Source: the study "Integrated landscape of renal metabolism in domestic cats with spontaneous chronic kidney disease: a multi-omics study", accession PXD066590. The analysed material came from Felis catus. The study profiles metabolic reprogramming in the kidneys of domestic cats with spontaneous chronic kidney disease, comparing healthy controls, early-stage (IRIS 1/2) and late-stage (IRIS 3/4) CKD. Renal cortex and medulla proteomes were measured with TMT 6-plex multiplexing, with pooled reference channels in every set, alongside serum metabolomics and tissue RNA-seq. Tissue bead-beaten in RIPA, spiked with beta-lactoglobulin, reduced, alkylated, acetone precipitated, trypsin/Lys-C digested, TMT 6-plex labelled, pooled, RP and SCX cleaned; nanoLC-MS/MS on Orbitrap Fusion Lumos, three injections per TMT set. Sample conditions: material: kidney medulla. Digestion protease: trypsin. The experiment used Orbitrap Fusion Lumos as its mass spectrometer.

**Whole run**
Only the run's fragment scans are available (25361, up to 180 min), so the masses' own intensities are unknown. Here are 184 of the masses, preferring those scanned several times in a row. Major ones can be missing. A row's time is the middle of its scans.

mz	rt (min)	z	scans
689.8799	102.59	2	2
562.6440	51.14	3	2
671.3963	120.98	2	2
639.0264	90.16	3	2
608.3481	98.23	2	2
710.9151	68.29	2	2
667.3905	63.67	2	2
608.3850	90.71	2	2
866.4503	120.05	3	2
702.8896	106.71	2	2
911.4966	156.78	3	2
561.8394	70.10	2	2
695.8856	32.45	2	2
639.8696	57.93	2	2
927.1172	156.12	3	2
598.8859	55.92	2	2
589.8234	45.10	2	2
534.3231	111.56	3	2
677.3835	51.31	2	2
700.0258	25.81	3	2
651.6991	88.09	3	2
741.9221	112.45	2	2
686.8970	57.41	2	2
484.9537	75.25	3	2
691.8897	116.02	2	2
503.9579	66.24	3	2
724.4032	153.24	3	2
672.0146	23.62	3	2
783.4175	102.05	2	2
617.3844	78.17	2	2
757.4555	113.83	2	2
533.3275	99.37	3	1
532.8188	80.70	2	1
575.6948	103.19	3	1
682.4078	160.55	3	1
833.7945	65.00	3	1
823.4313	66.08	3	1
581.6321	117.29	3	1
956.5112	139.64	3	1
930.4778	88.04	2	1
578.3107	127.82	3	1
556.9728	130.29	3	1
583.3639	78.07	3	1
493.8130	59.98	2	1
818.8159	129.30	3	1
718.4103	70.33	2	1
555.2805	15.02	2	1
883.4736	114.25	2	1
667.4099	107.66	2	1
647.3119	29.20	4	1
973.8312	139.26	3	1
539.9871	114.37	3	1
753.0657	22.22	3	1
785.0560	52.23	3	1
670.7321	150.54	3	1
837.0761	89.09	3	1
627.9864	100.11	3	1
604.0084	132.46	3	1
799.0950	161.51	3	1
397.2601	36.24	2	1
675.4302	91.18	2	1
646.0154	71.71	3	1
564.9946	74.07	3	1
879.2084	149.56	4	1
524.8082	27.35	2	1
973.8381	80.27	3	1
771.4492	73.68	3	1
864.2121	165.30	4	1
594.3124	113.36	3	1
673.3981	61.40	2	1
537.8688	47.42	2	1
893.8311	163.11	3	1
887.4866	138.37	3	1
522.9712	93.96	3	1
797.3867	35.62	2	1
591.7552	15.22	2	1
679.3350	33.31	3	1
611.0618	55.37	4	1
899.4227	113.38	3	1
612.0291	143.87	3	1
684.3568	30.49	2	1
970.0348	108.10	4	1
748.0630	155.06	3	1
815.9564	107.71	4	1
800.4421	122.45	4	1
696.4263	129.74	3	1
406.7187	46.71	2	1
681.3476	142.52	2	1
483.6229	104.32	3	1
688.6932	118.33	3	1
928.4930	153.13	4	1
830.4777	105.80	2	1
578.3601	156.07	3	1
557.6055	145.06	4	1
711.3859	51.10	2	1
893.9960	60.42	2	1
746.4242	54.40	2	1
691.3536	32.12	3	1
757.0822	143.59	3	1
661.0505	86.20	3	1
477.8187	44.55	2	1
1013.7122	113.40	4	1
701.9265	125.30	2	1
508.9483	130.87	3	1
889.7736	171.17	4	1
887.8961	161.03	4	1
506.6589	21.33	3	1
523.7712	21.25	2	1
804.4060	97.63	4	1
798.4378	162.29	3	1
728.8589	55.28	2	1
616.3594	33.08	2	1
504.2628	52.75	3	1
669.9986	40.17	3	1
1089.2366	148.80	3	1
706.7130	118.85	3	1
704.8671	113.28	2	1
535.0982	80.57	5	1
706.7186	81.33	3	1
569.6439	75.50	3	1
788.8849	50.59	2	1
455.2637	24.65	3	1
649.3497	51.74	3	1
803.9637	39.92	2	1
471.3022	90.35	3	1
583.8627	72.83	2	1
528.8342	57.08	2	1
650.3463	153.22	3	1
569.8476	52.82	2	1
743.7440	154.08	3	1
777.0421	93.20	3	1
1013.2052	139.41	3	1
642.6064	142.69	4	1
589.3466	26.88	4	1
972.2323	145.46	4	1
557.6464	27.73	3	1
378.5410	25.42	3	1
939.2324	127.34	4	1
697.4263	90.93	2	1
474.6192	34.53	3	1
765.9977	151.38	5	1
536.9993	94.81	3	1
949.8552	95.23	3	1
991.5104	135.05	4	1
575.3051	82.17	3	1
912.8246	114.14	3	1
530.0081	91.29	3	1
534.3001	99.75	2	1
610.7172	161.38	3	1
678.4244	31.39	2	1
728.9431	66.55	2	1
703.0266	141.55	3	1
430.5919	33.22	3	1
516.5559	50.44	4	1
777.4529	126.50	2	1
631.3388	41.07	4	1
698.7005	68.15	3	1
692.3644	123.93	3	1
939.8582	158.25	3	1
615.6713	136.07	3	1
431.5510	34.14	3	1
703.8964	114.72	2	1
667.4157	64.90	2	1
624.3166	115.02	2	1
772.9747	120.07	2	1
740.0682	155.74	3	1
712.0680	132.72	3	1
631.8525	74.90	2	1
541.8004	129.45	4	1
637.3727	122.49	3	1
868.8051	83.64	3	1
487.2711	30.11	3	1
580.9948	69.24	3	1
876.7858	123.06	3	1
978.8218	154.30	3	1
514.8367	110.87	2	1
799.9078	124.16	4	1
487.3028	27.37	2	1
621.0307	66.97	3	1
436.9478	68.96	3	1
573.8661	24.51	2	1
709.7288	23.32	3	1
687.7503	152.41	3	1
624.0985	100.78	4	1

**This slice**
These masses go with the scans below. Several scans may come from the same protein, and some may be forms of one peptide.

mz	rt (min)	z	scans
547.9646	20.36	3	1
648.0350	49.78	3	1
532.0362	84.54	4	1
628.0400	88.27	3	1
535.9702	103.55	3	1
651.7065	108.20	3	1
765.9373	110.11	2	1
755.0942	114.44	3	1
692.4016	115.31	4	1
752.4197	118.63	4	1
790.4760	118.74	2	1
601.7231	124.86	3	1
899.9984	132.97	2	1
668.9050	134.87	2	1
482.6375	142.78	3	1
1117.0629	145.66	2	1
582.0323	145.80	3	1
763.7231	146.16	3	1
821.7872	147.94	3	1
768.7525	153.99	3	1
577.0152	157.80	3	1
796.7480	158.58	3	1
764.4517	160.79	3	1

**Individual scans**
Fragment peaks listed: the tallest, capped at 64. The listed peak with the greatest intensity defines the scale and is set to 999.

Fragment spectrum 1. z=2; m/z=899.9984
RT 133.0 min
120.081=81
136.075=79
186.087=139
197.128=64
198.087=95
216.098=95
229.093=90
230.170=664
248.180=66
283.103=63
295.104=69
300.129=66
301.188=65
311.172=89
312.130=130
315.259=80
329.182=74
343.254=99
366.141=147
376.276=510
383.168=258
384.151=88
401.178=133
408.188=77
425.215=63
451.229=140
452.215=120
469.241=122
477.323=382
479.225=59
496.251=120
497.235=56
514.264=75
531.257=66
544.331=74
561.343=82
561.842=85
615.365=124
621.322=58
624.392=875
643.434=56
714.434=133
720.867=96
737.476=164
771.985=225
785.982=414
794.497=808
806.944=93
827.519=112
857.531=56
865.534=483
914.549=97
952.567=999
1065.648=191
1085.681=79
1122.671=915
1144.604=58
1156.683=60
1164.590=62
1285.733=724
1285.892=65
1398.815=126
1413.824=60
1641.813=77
Matched peaks: 952.567 y7, 1122.671 y9, 624.392 y3, 794.497 y5, 1285.733 y10, 230.170 tag ion, 376.276 y1, 865.534 y6, 477.323 y2, 383.168 b4-H2O, 1065.648 y8, 737.476 y4, 186.087 b2, 401.178 b4, 1398.815 y11, 496.251 b5-H2O, 198.087 internal NT-H2O, 216.098 internal NT, 229.093 internal NN, 311.172 internal NTL-H2O, 384.151 b4-NH3, 561.842 y9^2+, 120.081 imm. F, 136.075 imm. Y, 514.264 b5, 329.182 internal NTL, 300.129 b3, 283.103 b3-NH3, 497.235 b5-NH3
Best hit: ANNTLYGLSAGIFTK(tmt), probability 0.99
Source protein: Aldehyde dehydrogenase domain-containing protein (ALDH1A1, A0ABI7Y9T4)

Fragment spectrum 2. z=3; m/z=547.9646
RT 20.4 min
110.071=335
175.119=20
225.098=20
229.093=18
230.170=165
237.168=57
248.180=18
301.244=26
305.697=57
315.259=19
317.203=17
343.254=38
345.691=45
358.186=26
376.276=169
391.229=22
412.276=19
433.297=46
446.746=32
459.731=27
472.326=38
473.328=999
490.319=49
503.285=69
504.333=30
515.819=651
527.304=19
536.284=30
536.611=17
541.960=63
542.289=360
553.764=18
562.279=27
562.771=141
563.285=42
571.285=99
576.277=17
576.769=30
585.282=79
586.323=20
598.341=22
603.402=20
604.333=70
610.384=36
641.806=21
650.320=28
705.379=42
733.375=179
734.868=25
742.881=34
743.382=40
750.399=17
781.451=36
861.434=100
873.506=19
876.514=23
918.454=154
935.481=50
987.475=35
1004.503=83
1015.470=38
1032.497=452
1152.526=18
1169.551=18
Matched peaks: 473.328 y2, 1032.497 b7, 542.289 p-NH3^3+, 110.071 imm. H, 733.375 b4, 376.276 y1, 230.170 tag ion, 918.454 b6, 861.434 b5, 1004.503 a7, 585.282 b8^2+, 604.333 b3, 503.285 b2, 541.960 p-H2O^3+, 237.168 y2^2+, 305.697 y3^2+, 705.379 a4, 1015.470 b7-NH3, 343.254 b1, 781.451 y5, 610.384 y3, 446.746 y6-NH3^2+, 576.769 b8-NH3^2+, 650.320 y9^2+, 391.229 y5^2+, 641.806 y9-NH3^2+, 586.323 b3-H2O, 315.259 a1, 1152.526 b8-NH3, 1169.551 b8, 576.277 b8-H2O^2+
Best hit: (tmt)-LC(cam)TEQGNHPK(tmt), probability 0.99
Source protein: Myosin heavy chain 11 (MYH11, A0ABI7XPR3)

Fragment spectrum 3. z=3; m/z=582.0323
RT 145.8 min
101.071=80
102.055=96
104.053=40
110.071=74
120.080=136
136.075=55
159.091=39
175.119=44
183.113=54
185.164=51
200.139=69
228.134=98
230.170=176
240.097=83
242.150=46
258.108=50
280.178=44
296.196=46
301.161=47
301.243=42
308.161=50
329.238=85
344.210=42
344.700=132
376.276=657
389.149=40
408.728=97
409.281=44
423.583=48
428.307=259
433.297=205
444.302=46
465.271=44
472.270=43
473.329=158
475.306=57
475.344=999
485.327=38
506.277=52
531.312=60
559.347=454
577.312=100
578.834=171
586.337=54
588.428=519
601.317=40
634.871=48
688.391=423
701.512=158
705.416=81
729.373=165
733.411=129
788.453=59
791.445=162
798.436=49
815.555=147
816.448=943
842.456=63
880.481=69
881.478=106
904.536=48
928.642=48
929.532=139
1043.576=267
Matched peaks: 475.344 y2, 816.448 b5, 376.276 y1, 588.428 y3, 559.347 b3, 688.391 b4, 1043.576 b7, 428.307 b2, 230.170 tag ion, 701.512 y4, 815.555 y5, 929.532 b6, 228.134 internal LN, 102.055 imm. E, 329.238 b1, 240.097 internal EQ-H2O, 101.071 imm. Q, 200.139 internal LN-CO, 788.453 a5, 258.108 internal EQ, 798.436 b5-H2O, 928.642 y6, 242.150 internal QL, 301.243 a1, 104.053 imm. M, 389.149 internal MEQ
Best hit: (tmt)-VVMEQLNLLVK(tmt), probability 0.99
Source protein: Mannose-6-phosphate isomerase (MPI, A0ABI8A0S1)

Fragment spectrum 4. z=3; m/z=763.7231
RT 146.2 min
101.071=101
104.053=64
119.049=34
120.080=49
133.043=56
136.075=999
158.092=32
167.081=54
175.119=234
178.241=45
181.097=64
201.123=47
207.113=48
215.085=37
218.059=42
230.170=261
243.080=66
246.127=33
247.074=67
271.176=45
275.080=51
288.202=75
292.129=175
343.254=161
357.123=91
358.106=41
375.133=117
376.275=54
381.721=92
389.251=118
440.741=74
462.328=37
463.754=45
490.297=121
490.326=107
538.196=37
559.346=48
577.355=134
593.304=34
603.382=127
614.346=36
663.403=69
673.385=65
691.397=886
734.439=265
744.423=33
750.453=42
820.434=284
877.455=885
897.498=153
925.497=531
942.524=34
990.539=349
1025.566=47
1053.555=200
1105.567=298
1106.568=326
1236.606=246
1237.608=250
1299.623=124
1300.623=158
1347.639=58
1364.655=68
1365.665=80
Matched peaks: 136.075 imm. Y, 691.397 b4, 877.455 y8, 925.497 b6, 990.539 y9, 1106.568 y10 13C, 1105.567 y10, 820.434 y7, 230.170 tag ion, 1237.608 y11 13C, 1236.606 y11, 175.119 y1, 1053.555 b7, 292.129 internal YQ, 343.254 b1, 1300.623 b9 13C, 897.498 a6, 577.355 b3, 603.382 y5, 1299.623 b9, 490.297 y4, 389.251 y3, 375.133 internal QMD, 490.326 b2, 101.071 imm. Q, 1365.665 y12 13C, 288.202 y2, 663.403 a4, 1364.655 y12, 247.074 internal MD, 673.385 b4-H2O, 104.053 imm. M, 1347.639 y12-NH3, 133.043 imm. C(cam), 275.080 internal GGC(cam), 120.080 imm. F, 559.346 b3-H2O, 1025.566 a7, 271.176 y2-NH3, 218.059 internal GC(cam), 538.196 internal YQMD, 462.328 a2, 744.423 b5-H2O, 158.092 y1-NH3
Best hit: (tmt)-LFSNAYQMDLGGC(cam)ITTLR, probability 0.99
Source protein: Aldehyde dehydrogenase domain-containing protein (ALDH1A1, A0ABI7Y9T4)

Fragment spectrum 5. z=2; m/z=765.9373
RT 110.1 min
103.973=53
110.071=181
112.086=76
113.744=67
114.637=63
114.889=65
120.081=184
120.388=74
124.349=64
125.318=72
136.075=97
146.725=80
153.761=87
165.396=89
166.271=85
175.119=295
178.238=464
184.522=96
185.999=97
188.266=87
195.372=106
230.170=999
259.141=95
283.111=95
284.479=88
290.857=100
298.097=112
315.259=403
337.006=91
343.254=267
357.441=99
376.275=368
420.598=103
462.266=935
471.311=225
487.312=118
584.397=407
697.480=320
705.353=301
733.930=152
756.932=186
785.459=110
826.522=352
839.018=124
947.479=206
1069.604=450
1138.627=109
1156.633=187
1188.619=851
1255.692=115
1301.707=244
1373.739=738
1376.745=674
Matched peaks: 230.170 tag ion, 462.266 y4, 1188.619 y11, 1069.604 b8, 584.397 b4, 315.259 a1, 826.522 b6, 697.480 b5, 705.353 y6, 175.119 y1, 343.254 b1, 471.311 b3, 947.479 y8, 1156.633 b9, 756.932 p-H2O^2+, 1138.627 b9-H2O, 259.141 y2-NH3, 112.086 imm. R-NH3
Best hit: (tmt)-IGALLEQDSVTR, probability 0.99
Source protein: ADP-ribosylhydrolase ARH3 (ADPRS, A0ABI7ZRU0)

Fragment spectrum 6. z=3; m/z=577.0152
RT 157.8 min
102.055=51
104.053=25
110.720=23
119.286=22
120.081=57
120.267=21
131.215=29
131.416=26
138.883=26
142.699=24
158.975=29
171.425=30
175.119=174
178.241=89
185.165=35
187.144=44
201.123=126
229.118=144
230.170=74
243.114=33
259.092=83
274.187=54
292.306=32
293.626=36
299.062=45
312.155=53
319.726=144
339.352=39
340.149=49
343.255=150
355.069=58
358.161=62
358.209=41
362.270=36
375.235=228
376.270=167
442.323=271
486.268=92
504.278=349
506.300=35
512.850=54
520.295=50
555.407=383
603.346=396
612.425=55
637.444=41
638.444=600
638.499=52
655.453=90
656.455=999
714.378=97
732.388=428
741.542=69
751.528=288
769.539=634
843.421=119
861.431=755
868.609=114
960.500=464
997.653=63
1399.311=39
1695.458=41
Matched peaks: 656.455 b4, 861.431 y7, 769.539 b5, 638.444 b4-H2O, 960.500 y8, 732.388 y6, 603.346 y5, 555.407 b3, 504.278 y4, 751.528 b5-H2O, 442.323 b2, 375.235 y3, 175.119 y1, 343.255 b1, 229.118 internal VE, 201.123 internal TV, 843.421 y7-H2O, 868.609 b6, 714.378 y6-H2O, 486.268 y4-H2O, 259.092 internal EE, 230.170 tag ion, 741.542 a5, 997.653 b7, 358.161 internal VEE, 274.187 y2, 102.055 imm. E, 340.149 internal VEE-H2O, 358.209 y3-NH3
Best hit: (tmt)-IVITIVEEVETVR, probability 0.99
Source protein: Plectin (PYGM, A0ABI7VTX6)

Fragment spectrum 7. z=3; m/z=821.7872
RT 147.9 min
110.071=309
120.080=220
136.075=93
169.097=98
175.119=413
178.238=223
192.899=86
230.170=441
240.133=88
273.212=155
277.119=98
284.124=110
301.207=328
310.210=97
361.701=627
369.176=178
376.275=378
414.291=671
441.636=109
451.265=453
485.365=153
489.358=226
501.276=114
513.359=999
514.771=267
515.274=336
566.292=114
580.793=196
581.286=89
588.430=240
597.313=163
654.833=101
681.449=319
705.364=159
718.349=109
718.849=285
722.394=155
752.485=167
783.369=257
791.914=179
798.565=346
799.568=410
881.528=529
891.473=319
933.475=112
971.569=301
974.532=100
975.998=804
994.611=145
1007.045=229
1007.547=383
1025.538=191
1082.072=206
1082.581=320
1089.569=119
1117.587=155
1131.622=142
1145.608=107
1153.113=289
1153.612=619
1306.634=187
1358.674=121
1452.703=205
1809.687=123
Matched peaks: 513.359 b3, 975.998 y17^2+, 414.291 b2, 361.701 y5^2+, 881.528 b7, 451.265 y3, 230.170 tag ion, 175.119 y1, 1007.547 b17^2+ 13C, 301.207 b1, 1082.581 y19^2+ 13C, 681.449 b5, 1007.045 b17^2+, 120.080 imm. F, 1082.072 y19^2+, 1452.703 y12-NH3, 1025.538 y18^2+, 791.914 y13^2+, 369.176 internal PAAE, 752.485 b6, 597.313 y10^2+, 705.364 y5-NH3, 722.394 y5, 273.212 a1, 485.365 a3, 994.611 b8, 1089.569 y9-NH3, 566.292 y4, 933.475 y7-NH3, 169.097 internal PA, 277.119 internal FE, 310.210 internal LVP, 136.075 imm. Y, 240.133 internal PAA
Best hit: (tmt)-ALVPAAELFESGVIDRDLYR, probability 0.99
Source protein: Plectin (PYGM, A0ABI7VTX6)

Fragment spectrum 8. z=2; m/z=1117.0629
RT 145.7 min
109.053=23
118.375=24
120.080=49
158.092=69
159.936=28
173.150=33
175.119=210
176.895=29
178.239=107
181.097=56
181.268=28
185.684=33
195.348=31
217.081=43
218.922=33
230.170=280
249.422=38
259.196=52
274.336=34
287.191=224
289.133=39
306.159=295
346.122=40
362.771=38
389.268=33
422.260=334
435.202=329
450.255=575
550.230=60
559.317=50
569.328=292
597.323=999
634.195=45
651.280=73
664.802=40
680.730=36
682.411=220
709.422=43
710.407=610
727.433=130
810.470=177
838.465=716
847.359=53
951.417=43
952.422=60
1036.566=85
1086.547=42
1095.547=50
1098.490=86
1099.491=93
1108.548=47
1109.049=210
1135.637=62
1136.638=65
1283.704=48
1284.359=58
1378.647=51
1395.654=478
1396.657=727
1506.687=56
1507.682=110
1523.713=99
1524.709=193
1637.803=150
Matched peaks: 597.323 b3, 1396.657 y12 13C, 838.465 b5, 710.407 b4, 450.255 b2, 1395.654 y12, 422.260 a2, 435.202 y3, 306.159 y2, 569.328 a3, 230.170 tag ion, 287.191 b1, 682.411 a4, 175.119 y1, 810.470 a5, 1523.713 y13, 1099.491 y9 13C, 1098.490 y9, 1036.566 b7, 651.280 y5, 158.092 y1-NH3, 1136.638 b8 13C, 1135.637 b8, 550.230 y4, 1506.687 y13-NH3, 847.359 y7-NH3, 259.196 a1, 120.080 imm. F, 1108.548 p-NH3^2+, 217.081 internal TD, 951.417 y8, 346.122 internal TDE, 289.133 y2-NH3
Best hit: (tmt)-GYFIQPTVFSNVTDEMR, probability 0.99
Source protein: Aldehyde dehydrogenase domain-containing protein (ALDH1A1, A0ABI7Y9T4)

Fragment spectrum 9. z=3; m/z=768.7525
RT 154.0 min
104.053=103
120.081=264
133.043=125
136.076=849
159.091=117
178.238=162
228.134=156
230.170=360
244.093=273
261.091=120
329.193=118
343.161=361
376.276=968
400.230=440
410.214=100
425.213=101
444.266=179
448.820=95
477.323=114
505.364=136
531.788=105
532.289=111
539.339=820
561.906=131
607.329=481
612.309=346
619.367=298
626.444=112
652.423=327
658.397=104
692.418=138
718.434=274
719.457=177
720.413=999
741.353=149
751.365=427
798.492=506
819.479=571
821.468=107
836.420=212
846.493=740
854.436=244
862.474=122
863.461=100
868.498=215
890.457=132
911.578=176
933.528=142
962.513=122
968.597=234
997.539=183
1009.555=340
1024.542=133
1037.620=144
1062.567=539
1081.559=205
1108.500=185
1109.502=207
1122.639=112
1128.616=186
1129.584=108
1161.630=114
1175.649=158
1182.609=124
Matched peaks: 136.076 imm. Y, 846.493 b5, 400.230 y4, 230.170 tag ion, 612.309 y6, 1009.555 b6, 619.367 b3, 718.434 b4, 120.081 imm. F, 854.436 y8, 836.420 y8-H2O, 1081.559 y11, 228.134 internal GGL, 741.353 y7, 1024.542 y10, 1182.609 y12, 329.193 y3, 1122.639 b7
Best hit: (tmt)-FLEVQYLTGGLIEPDAPGR, probability 0.99
Source protein: Plectin (PYGM, A0ABI7VTX6)

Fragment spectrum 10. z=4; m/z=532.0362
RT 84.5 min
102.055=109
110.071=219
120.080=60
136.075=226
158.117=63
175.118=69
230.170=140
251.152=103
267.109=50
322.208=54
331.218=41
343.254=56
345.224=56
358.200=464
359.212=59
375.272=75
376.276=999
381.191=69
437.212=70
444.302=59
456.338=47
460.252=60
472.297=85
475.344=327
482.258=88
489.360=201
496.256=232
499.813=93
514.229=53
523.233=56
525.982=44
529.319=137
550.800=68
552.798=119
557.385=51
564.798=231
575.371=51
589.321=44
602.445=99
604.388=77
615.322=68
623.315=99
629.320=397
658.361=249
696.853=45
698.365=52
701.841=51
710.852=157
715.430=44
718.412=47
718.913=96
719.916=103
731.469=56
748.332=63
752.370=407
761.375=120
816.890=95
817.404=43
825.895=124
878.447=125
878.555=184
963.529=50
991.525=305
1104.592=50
Matched peaks: 376.276 y1, 752.370 b11-H2O^2+, 629.320 b9^2+, 475.344 y2, 991.525 b7, 658.361 b4, 564.798 b8^2+, 136.075 imm. Y, 110.071 imm. H, 710.852 b10^2+, 230.170 tag ion, 529.319 b3, 878.447 b6, 825.895 b12^2+, 761.375 b11^2+, 102.055 imm. E, 251.152 internal LH, 816.890 b12-H2O^2+, 472.297 b2, 604.388 y3, 437.212 internal GLHE, 444.302 a2, 359.212 b1, 701.841 b10-H2O^2+, 267.109 internal HE, 963.529 a7, 331.218 a1
Best hit: (tmt)-ELGEYGLHEYTEVK(tmt), probability 0.99
Source protein: Aldehyde dehydrogenase domain-containing protein (ALDH1A1, A0ABI7Y9T4)

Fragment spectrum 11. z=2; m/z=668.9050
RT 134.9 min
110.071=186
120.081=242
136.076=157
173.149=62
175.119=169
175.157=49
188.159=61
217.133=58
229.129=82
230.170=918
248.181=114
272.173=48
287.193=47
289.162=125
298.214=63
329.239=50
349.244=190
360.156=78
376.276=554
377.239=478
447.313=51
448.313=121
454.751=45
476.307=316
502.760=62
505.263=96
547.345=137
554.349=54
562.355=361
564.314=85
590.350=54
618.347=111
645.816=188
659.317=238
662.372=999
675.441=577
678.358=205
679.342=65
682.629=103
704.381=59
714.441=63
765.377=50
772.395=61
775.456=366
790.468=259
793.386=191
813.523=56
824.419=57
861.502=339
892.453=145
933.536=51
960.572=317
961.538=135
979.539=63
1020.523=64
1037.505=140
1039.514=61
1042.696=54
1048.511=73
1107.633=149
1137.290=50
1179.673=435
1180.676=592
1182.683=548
Matched peaks: 662.372 b4, 230.170 tag ion, 675.441 y3, 376.276 y1, 377.239 b1, 775.456 b5, 562.355 y2, 861.502 y5, 960.572 y6, 476.307 b2, 790.468 y4, 120.081 imm. F, 349.244 a1, 547.345 b3, 961.538 b6, 448.313 a2, 933.536 a6
Best hit: (tmt)-FVADLWK(tmt), probability 0.99
Source protein: Myosin heavy chain 11 (MYH11, A0ABI7XPR3)

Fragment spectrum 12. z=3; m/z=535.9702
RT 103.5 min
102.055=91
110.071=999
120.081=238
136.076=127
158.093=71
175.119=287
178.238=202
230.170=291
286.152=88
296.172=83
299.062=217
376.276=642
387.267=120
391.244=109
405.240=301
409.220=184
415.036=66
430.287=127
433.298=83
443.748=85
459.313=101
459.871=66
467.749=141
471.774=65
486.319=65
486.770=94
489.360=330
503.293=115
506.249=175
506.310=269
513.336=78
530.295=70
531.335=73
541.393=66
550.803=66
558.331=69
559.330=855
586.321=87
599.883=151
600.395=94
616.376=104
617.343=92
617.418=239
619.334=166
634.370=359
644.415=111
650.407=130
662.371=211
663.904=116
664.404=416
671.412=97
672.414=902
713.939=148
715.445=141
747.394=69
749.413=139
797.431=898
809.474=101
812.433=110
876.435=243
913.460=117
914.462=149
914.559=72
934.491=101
Matched peaks: 110.071 imm. H, 672.414 b4, 797.431 y6, 559.330 b3, 634.370 y5, 405.240 b5^2+, 230.170 tag ion, 175.119 y1, 506.310 y4, 120.081 imm. F, 467.749 y7^2+, 430.287 b2, 136.076 imm. Y, 644.415 a4, 934.491 y7, 809.474 b5, 486.770 b6^2+, 617.343 y5-NH3, 102.055 imm. E, 586.321 b8^2+, 531.335 a3, 158.093 y1-NH3, 530.295 p-NH3^3+, 550.803 b7^2+
Best hit: (tmt)-SLELHYQAFLR, probability 0.99
Source protein: Plectin (PYGM, A0ABI7VTX6)

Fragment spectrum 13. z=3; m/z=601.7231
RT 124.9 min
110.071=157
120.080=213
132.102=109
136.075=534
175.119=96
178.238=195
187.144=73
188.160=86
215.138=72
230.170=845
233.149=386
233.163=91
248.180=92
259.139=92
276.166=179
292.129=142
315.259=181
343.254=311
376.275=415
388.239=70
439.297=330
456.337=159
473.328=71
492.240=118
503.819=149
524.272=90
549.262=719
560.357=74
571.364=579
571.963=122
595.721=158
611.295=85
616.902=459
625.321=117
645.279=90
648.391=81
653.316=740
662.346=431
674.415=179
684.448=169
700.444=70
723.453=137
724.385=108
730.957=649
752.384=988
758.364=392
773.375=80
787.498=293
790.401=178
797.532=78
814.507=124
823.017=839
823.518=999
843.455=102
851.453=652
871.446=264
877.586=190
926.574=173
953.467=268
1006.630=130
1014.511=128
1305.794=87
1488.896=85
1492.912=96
Matched peaks: 230.170 tag ion, 730.957 y9^2+, 571.364 b3, 616.902 y7^2+, 376.275 y1, 439.297 y4^2+, 343.254 b1, 877.586 y4, 315.259 a1, 674.415 y8^2+, 926.574 b6, 684.448 b4, 456.337 b2, 595.721 p-H2O^3+, 503.819 y5^2+, 1006.630 y5, 797.532 b5, 560.357 y6^2+
Best hit: (tmt)-ILDLIESGK(tmt)K(tmt), probability 0.99
Source protein: Aldehyde dehydrogenase domain-containing protein (ALDH1A1, A0ABI7Y9T4)

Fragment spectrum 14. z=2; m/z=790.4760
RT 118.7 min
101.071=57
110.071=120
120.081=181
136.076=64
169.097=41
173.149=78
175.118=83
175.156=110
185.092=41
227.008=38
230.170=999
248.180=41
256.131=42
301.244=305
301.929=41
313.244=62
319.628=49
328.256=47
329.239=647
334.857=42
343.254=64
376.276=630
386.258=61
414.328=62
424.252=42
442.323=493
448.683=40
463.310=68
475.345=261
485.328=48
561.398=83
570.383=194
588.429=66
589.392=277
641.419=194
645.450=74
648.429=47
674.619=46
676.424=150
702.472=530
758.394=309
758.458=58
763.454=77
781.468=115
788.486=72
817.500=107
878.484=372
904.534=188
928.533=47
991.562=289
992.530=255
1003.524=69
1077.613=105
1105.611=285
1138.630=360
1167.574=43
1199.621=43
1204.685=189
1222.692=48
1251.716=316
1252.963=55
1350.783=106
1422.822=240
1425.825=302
Matched peaks: 230.170 tag ion, 329.239 b1, 376.276 y1, 702.472 y5, 442.323 b2, 878.484 b6, 1138.630 y9, 1251.716 y10, 301.244 a1, 991.562 y8, 1105.611 b9, 589.392 b3, 475.345 y2, 992.530 b8, 1204.685 b10, 904.534 y7, 120.081 imm. F, 676.424 b4, 781.468 p-H2O^2+, 817.500 y6, 1077.613 a9, 561.398 a3, 763.454 b5, 645.450 y4, 588.429 y3, 414.328 a2, 648.429 a4
Best hit: (tmt)-VLFSSN(deam)GGIVK(tmt), probability 0.99
Source protein: Polypyrimidine tract-binding protein 1 (PTBP1, A0ABI8A651)

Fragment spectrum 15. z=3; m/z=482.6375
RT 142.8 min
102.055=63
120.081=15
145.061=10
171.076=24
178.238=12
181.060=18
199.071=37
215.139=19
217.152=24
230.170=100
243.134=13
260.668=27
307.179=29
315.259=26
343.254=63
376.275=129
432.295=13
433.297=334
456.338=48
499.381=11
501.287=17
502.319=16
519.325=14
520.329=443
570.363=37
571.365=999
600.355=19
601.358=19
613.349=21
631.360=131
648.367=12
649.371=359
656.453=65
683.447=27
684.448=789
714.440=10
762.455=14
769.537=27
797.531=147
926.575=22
Relative to scan 13, this peptide measures about 357.26 Da lighter. Recurring here: that scan's b1, b2, b3, b4, b5, b6 and y1. Moved by the same mass, divided by the ion's charge: that scan's y4 to 520.329 (y3 here), y4^2+ to 260.668 (y3^2+ here), y5 to 649.371 (y4 here).
Matched peaks: 571.365 b3, 684.448 b4, 520.329 y3, 649.371 y4, 433.297 y2, 797.531 b5, 631.360 y4-H2O, 376.275 y1, 230.170 tag ion, 656.453 a4, 343.254 b1, 102.055 imm. E, 456.338 b2, 769.537 a5, 260.668 y3^2+, 315.259 a1, 217.152 y2^2+, 926.575 b6, 215.139 internal IE-CO, 502.319 y3-H2O, 762.455 y5, 243.134 internal IE, 145.061 internal SG
Best hit: (tmt)-ILDLIESGK(tmt), probability 0.99
Source protein: Aldehyde dehydrogenase domain-containing protein (ALDH1A1, A0ABI7Y9T4)

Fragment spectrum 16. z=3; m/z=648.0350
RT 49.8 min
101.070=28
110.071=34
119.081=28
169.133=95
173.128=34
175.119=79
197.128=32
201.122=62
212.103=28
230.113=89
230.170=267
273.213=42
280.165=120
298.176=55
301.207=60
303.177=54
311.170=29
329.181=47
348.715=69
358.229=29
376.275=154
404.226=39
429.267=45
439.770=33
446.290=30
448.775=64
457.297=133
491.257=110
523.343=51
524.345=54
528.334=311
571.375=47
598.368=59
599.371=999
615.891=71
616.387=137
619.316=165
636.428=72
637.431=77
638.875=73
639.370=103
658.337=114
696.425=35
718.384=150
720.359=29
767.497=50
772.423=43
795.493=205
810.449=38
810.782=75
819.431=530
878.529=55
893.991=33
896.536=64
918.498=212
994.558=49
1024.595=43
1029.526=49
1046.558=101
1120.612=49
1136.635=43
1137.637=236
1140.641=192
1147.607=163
Matched peaks: 599.371 b5, 819.431 y7, 528.334 b4, 230.170 tag ion, 918.498 y8, 795.493 b7, 619.316 y5, 1147.607 y10, 718.384 y6, 457.297 b3, 280.165 internal PVT-H2O, 491.257 y4, 1046.558 y9, 169.133 internal PV-CO, 230.113 internal TQ, 175.119 y1, 896.536 b8, 201.122 internal VT, 301.207 b1, 878.529 b8-H2O, 298.176 internal PVT, 303.177 y2, 767.497 a7, 1029.526 y9-NH3, 571.375 a5, 329.181 internal VTQ, 1024.595 b9, 273.213 a1, 404.226 y3, 696.425 b6, 173.128 internal VT-CO, 197.128 internal PV, 358.229 b2, 311.170 internal VTQ-H2O, 212.103 internal TQ-H2O, 101.070 imm. Q
Best hit: (tmt)-AGVAAPVTQVTVQSTQR, probability 0.99
Source protein: Plectin (PYGM, A0ABI7VTX6)

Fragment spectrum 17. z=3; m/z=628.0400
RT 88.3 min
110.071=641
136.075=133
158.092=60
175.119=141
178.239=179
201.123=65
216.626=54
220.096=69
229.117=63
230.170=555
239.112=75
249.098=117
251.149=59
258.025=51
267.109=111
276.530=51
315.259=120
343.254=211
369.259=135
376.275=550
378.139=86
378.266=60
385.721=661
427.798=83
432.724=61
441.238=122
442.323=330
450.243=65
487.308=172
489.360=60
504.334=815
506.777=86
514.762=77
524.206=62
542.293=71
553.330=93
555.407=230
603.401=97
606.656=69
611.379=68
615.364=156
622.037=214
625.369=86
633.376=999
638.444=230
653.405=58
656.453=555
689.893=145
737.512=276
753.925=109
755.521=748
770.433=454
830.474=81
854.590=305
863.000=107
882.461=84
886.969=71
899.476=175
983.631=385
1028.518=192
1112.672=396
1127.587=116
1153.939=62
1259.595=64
Matched peaks: 633.376 y3, 504.334 y2, 755.521 b5, 385.721 y4^2+, 110.071 imm. H, 230.170 tag ion, 656.453 b4, 376.275 y1, 770.433 y4, 1112.672 b8, 983.631 b7, 442.323 b2, 854.590 b6, 737.512 b5-H2O, 555.407 b3, 638.444 b4-H2O, 622.037 p-H2O^3+, 343.254 b1, 1028.518 y6, 899.476 y5, 487.308 y2-NH3, 615.364 y3-H2O, 689.893 b10^2+, 441.238 y5-H2O^2+, 315.259 a1, 249.098 internal EH-H2O, 1127.587 y7, 267.109 internal EH, 753.925 b11^2+, 625.369 b9^2+, 514.762 y6^2+, 239.112 internal EH-CO, 450.243 y5^2+, 201.123 internal TV, 229.117 internal VE, 524.206 internal EHEQ
Best hit: (tmt)-IVITVVEEHEQK(tmt), probability 0.99
Source protein: Plectin (PYGM, A0ABI7VTX6)

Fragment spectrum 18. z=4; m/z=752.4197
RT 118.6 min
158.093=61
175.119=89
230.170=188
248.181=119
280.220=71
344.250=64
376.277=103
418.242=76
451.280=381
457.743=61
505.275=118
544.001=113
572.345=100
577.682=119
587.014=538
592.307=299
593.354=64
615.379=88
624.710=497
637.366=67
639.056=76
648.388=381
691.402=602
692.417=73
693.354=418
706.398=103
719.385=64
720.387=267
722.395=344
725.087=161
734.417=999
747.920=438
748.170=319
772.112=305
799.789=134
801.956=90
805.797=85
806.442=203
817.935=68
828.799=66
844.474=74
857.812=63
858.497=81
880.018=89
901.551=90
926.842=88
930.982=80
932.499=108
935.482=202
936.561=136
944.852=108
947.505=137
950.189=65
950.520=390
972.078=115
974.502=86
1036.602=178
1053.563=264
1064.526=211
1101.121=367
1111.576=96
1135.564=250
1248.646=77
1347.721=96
Matched peaks: 734.417 b13^3+, 691.402 b12^3+, 587.014 b9^3+, 624.710 b10^3+, 747.920 p-H2O^4+, 693.354 y7, 451.280 b4^2+, 648.388 b11^3+, 1101.121 b13^2+, 748.170 p-NH3^4+, 772.112 b14^3+, 592.307 y6, 1053.563 y17^2+, 1135.564 y11, 1064.526 y10, 806.442 y8, 935.482 y9, 230.170 tag ion, 1036.602 b12^2+, 936.561 b10^2+, 505.275 y5, 972.078 b11^2+, 544.001 b8^3+, 944.852 b20^3+, 932.499 y15^2+, 572.345 b6^2+, 901.551 b4, 175.119 y1, 880.018 b9^2+, 805.797 b15^3+, 1248.646 y12, 418.242 y4, 158.093 y1-NH3
Best hit: (tmt)-K(tmt)QADLEK(tmt)EELAEELTSSVSGR, probability 0.99
Source protein: Myosin heavy chain 11 (MYH11, A0ABI7XPR3)

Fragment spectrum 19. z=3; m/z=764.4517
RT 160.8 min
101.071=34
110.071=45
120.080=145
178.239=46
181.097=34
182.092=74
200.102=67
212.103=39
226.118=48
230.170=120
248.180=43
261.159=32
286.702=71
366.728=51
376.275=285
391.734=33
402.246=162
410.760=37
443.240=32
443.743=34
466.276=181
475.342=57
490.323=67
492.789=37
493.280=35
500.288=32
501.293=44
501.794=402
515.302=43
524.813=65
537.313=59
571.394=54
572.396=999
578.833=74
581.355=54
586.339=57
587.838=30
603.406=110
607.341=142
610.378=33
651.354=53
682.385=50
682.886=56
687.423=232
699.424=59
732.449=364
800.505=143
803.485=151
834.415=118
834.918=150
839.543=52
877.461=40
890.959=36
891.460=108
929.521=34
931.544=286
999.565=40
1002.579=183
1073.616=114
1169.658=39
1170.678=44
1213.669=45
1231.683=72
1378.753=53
Matched peaks: 572.396 y3, 732.449 b4, 931.544 b6, 376.275 y1, 687.423 y4, 1002.579 b7, 803.485 b5, 120.080 imm. F, 800.505 y5, 230.170 tag ion, 1073.616 b8, 603.406 b3, 1231.683 b10, 286.702 y3^2+, 490.323 b2, 200.102 internal AQ, 475.342 y2, 1378.753 b11, 1213.669 b10-H2O, 101.071 imm. Q, 261.159 internal FL
Best hit: (tmt)-FLLEAQAATGFLLDPVK(tmt), probability 0.99
Source protein: Plectin (PYGM, A0ABI7VTX6)

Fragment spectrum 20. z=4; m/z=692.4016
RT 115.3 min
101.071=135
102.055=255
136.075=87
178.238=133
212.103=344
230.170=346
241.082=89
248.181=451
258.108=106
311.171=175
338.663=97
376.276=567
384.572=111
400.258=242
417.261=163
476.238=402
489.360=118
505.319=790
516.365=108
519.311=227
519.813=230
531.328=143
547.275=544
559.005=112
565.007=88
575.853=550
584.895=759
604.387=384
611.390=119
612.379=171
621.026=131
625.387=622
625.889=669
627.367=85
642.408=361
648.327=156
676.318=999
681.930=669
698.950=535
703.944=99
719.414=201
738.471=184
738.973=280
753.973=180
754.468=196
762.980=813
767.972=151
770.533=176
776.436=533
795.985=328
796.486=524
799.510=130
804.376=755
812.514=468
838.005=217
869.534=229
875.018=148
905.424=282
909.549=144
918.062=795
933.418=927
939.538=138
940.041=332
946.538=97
Matched peaks: 505.319 y2, 625.889 b7^2+ 13C, 681.930 b8^2+, 625.387 b7^2+, 376.276 y1, 575.853 b6^2+, 776.436 y5, 796.486 b10^2+ 13C, 604.387 y3, 230.170 tag ion, 795.985 b10^2+, 738.973 b9^2+ 13C, 102.055 imm. E, 400.258 b3^2+, 519.813 b5^2+ 13C, 519.311 b5^2+, 719.414 y4, 738.471 b9^2+, 417.261 b7^3+, 939.538 b13^2+, 799.510 b3, 946.538 y7
Best hit: (tmt)-K(tmt)PDHTLVLLDTEGLGDVEK(tmt), probability 0.99
Source protein: GB1/RHD3-type G domain-containing protein (GBP5, A0ABI7YYC0)

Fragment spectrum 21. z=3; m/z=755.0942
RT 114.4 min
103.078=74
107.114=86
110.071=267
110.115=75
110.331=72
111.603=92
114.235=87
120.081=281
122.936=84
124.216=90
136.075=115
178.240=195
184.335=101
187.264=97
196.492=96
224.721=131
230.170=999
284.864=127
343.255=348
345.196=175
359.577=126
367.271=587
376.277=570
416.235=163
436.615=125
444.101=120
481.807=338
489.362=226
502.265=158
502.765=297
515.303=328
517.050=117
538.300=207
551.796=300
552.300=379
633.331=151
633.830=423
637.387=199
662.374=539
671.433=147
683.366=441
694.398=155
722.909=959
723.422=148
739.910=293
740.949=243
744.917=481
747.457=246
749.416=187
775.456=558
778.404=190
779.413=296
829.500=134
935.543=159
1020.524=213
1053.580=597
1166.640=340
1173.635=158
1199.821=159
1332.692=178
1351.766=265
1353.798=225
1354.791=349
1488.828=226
Matched peaks: 230.170 tag ion, 367.271 y2^2+, 376.277 y1, 775.456 b5, 662.374 b4, 744.917 y9^2+, 481.807 y4^2+, 515.303 b3, 120.081 imm. F, 747.457 a5, 1488.828 y9, 749.416 p-NH3^3+, 345.196 b1, 416.235 b2
Best hit: (tmt)-DAVFIPAGWDNDK(tmt)K(tmt), probability 0.99
Source protein: Dynein light intermediate chain (DYNC1LI1, A0ABI7WZB2)

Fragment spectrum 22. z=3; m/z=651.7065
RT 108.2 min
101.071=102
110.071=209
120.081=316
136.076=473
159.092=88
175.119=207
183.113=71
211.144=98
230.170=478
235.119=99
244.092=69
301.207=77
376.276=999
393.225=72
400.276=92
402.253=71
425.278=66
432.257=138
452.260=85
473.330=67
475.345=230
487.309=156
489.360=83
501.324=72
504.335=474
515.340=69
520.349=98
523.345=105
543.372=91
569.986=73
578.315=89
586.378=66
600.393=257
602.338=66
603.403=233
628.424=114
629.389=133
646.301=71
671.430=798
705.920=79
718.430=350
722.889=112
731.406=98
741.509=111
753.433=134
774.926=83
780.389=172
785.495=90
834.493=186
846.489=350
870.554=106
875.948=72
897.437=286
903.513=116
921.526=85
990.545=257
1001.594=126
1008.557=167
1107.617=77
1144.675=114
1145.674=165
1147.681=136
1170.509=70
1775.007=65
Matched peaks: 376.276 y1, 671.430 b5, 230.170 tag ion, 504.335 y2, 136.076 imm. Y, 718.430 y4, 846.489 y5, 600.393 b4, 990.545 b8-H2O, 603.403 y3, 834.493 b6, 1008.557 b8, 487.309 b3, 903.513 b7-H2O, 101.071 imm. Q, 400.276 b2, 921.526 b7, 1107.617 b9, 244.092 internal QD, 586.378 y3-NH3
Best hit: (tmt)-GISLAYSSVQDVQK(tmt), probability 0.99
Source protein: ADP-ribosylhydrolase ARH3 (ADPRS, A0ABI7ZRU0)

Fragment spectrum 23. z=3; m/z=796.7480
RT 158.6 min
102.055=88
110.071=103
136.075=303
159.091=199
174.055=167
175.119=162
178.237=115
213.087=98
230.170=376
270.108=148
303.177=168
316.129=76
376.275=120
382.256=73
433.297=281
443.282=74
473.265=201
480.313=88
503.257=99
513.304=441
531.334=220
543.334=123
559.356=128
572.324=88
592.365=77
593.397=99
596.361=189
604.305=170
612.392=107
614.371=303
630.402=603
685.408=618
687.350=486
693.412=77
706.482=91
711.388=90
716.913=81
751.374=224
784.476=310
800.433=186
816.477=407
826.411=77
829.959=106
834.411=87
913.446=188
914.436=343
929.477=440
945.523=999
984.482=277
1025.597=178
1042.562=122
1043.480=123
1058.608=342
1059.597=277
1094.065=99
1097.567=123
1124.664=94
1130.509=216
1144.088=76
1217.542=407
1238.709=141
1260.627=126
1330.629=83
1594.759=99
Matched peaks: 945.523 b6, 630.402 b4, 816.477 b5, 1217.542 y10, 230.170 tag ion, 914.436 y7, 1058.608 b7, 136.075 imm. Y, 751.374 y6, 531.334 b3, 1130.509 y9, 159.091 imm. W, 604.305 y5, 303.177 y2, 175.119 y1, 1043.480 y8, 612.392 b4-H2O, 503.257 y4, 102.055 imm. E, 1330.629 y11
Best hit: (tmt)-TVTVWELLSSEYFTAEQR, probability 0.99
Source protein: Plectin (PYGM, A0ABI7VTX6)

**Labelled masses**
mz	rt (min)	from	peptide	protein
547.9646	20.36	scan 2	(tmt)-LC(cam)TEQGNHPK(tmt)	MYH11
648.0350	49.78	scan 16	(tmt)-AGVAAPVTQVTVQSTQR	PYGM
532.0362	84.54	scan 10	(tmt)-ELGEYGLHEYTEVK(tmt)	ALDH1A1
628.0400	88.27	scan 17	(tmt)-IVITVVEEHEQK(tmt)	PYGM
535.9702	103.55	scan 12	(tmt)-SLELHYQAFLR	PYGM
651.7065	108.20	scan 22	(tmt)-GISLAYSSVQDVQK(tmt)	ADPRS
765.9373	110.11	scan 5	(tmt)-IGALLEQDSVTR	ADPRS
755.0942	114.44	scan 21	(tmt)-DAVFIPAGWDNDK(tmt)K(tmt)	DYNC1LI1
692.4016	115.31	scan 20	(tmt)-K(tmt)PDHTLVLLDTEGLGDVEK(tmt)	GBP5
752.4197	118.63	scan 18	(tmt)-K(tmt)QADLEK(tmt)EELAEELTSSVSGR	MYH11
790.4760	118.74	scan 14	(tmt)-VLFSSN(deam)GGIVK(tmt)	PTBP1
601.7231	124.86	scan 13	(tmt)-ILDLIESGK(tmt)K(tmt)	ALDH1A1
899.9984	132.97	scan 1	ANNTLYGLSAGIFTK(tmt)	ALDH1A1
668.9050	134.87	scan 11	(tmt)-FVADLWK(tmt)	MYH11
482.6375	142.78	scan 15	(tmt)-ILDLIESGK(tmt)	ALDH1A1
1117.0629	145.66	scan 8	(tmt)-GYFIQPTVFSNVTDEMR	ALDH1A1
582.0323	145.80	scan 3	(tmt)-VVMEQLNLLVK(tmt)	MPI
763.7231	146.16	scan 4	(tmt)-LFSNAYQMDLGGC(cam)ITTLR	ALDH1A1
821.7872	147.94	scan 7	(tmt)-ALVPAAELFESGVIDRDLYR	PYGM
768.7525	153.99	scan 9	(tmt)-FLEVQYLTGGLIEPDAPGR	PYGM
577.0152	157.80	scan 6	(tmt)-IVITIVEEVETVR	PYGM
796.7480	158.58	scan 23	(tmt)-TVTVWELLSSEYFTAEQR	PYGM
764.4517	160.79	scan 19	(tmt)-FLLEAQAATGFLLDPVK(tmt)	PYGM

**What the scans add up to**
- Scans 1, 4, 8, 10, 13 and 15: 6 peptides of Aldehyde dehydrogenase domain-containing protein (ALDH1A1, A0ABI7Y9T4). These scans cover residues 114-131, 354-363, 379-395, 421-435 and 477-490 of its 501 residues.
- Scans 2, 11 and 18: 3 peptides of Myosin heavy chain 11 (MYH11, A0ABI7XPR3). These scans cover residues 553-562, 614-620 and 1704-1724 of its 1972 residues.
- Scans 5 and 22: 2 peptides of ADP-ribosylhydrolase ARH3 (ADPRS, A0ABI7ZRU0). These scans cover residues 163-176 and 253-264 of its 368 residues.
- Scans 6, 7, 9, 12, 16, 17, 19 and 23: 8 peptides of Plectin (PYGM, A0ABI7VTX6). These scans cover residues 883-899, 1314-1324, 3344-3355, 3365-3384, 3636-3653, 3673-3685, 4108-4124 and 4773-4791 of its 4933 residues.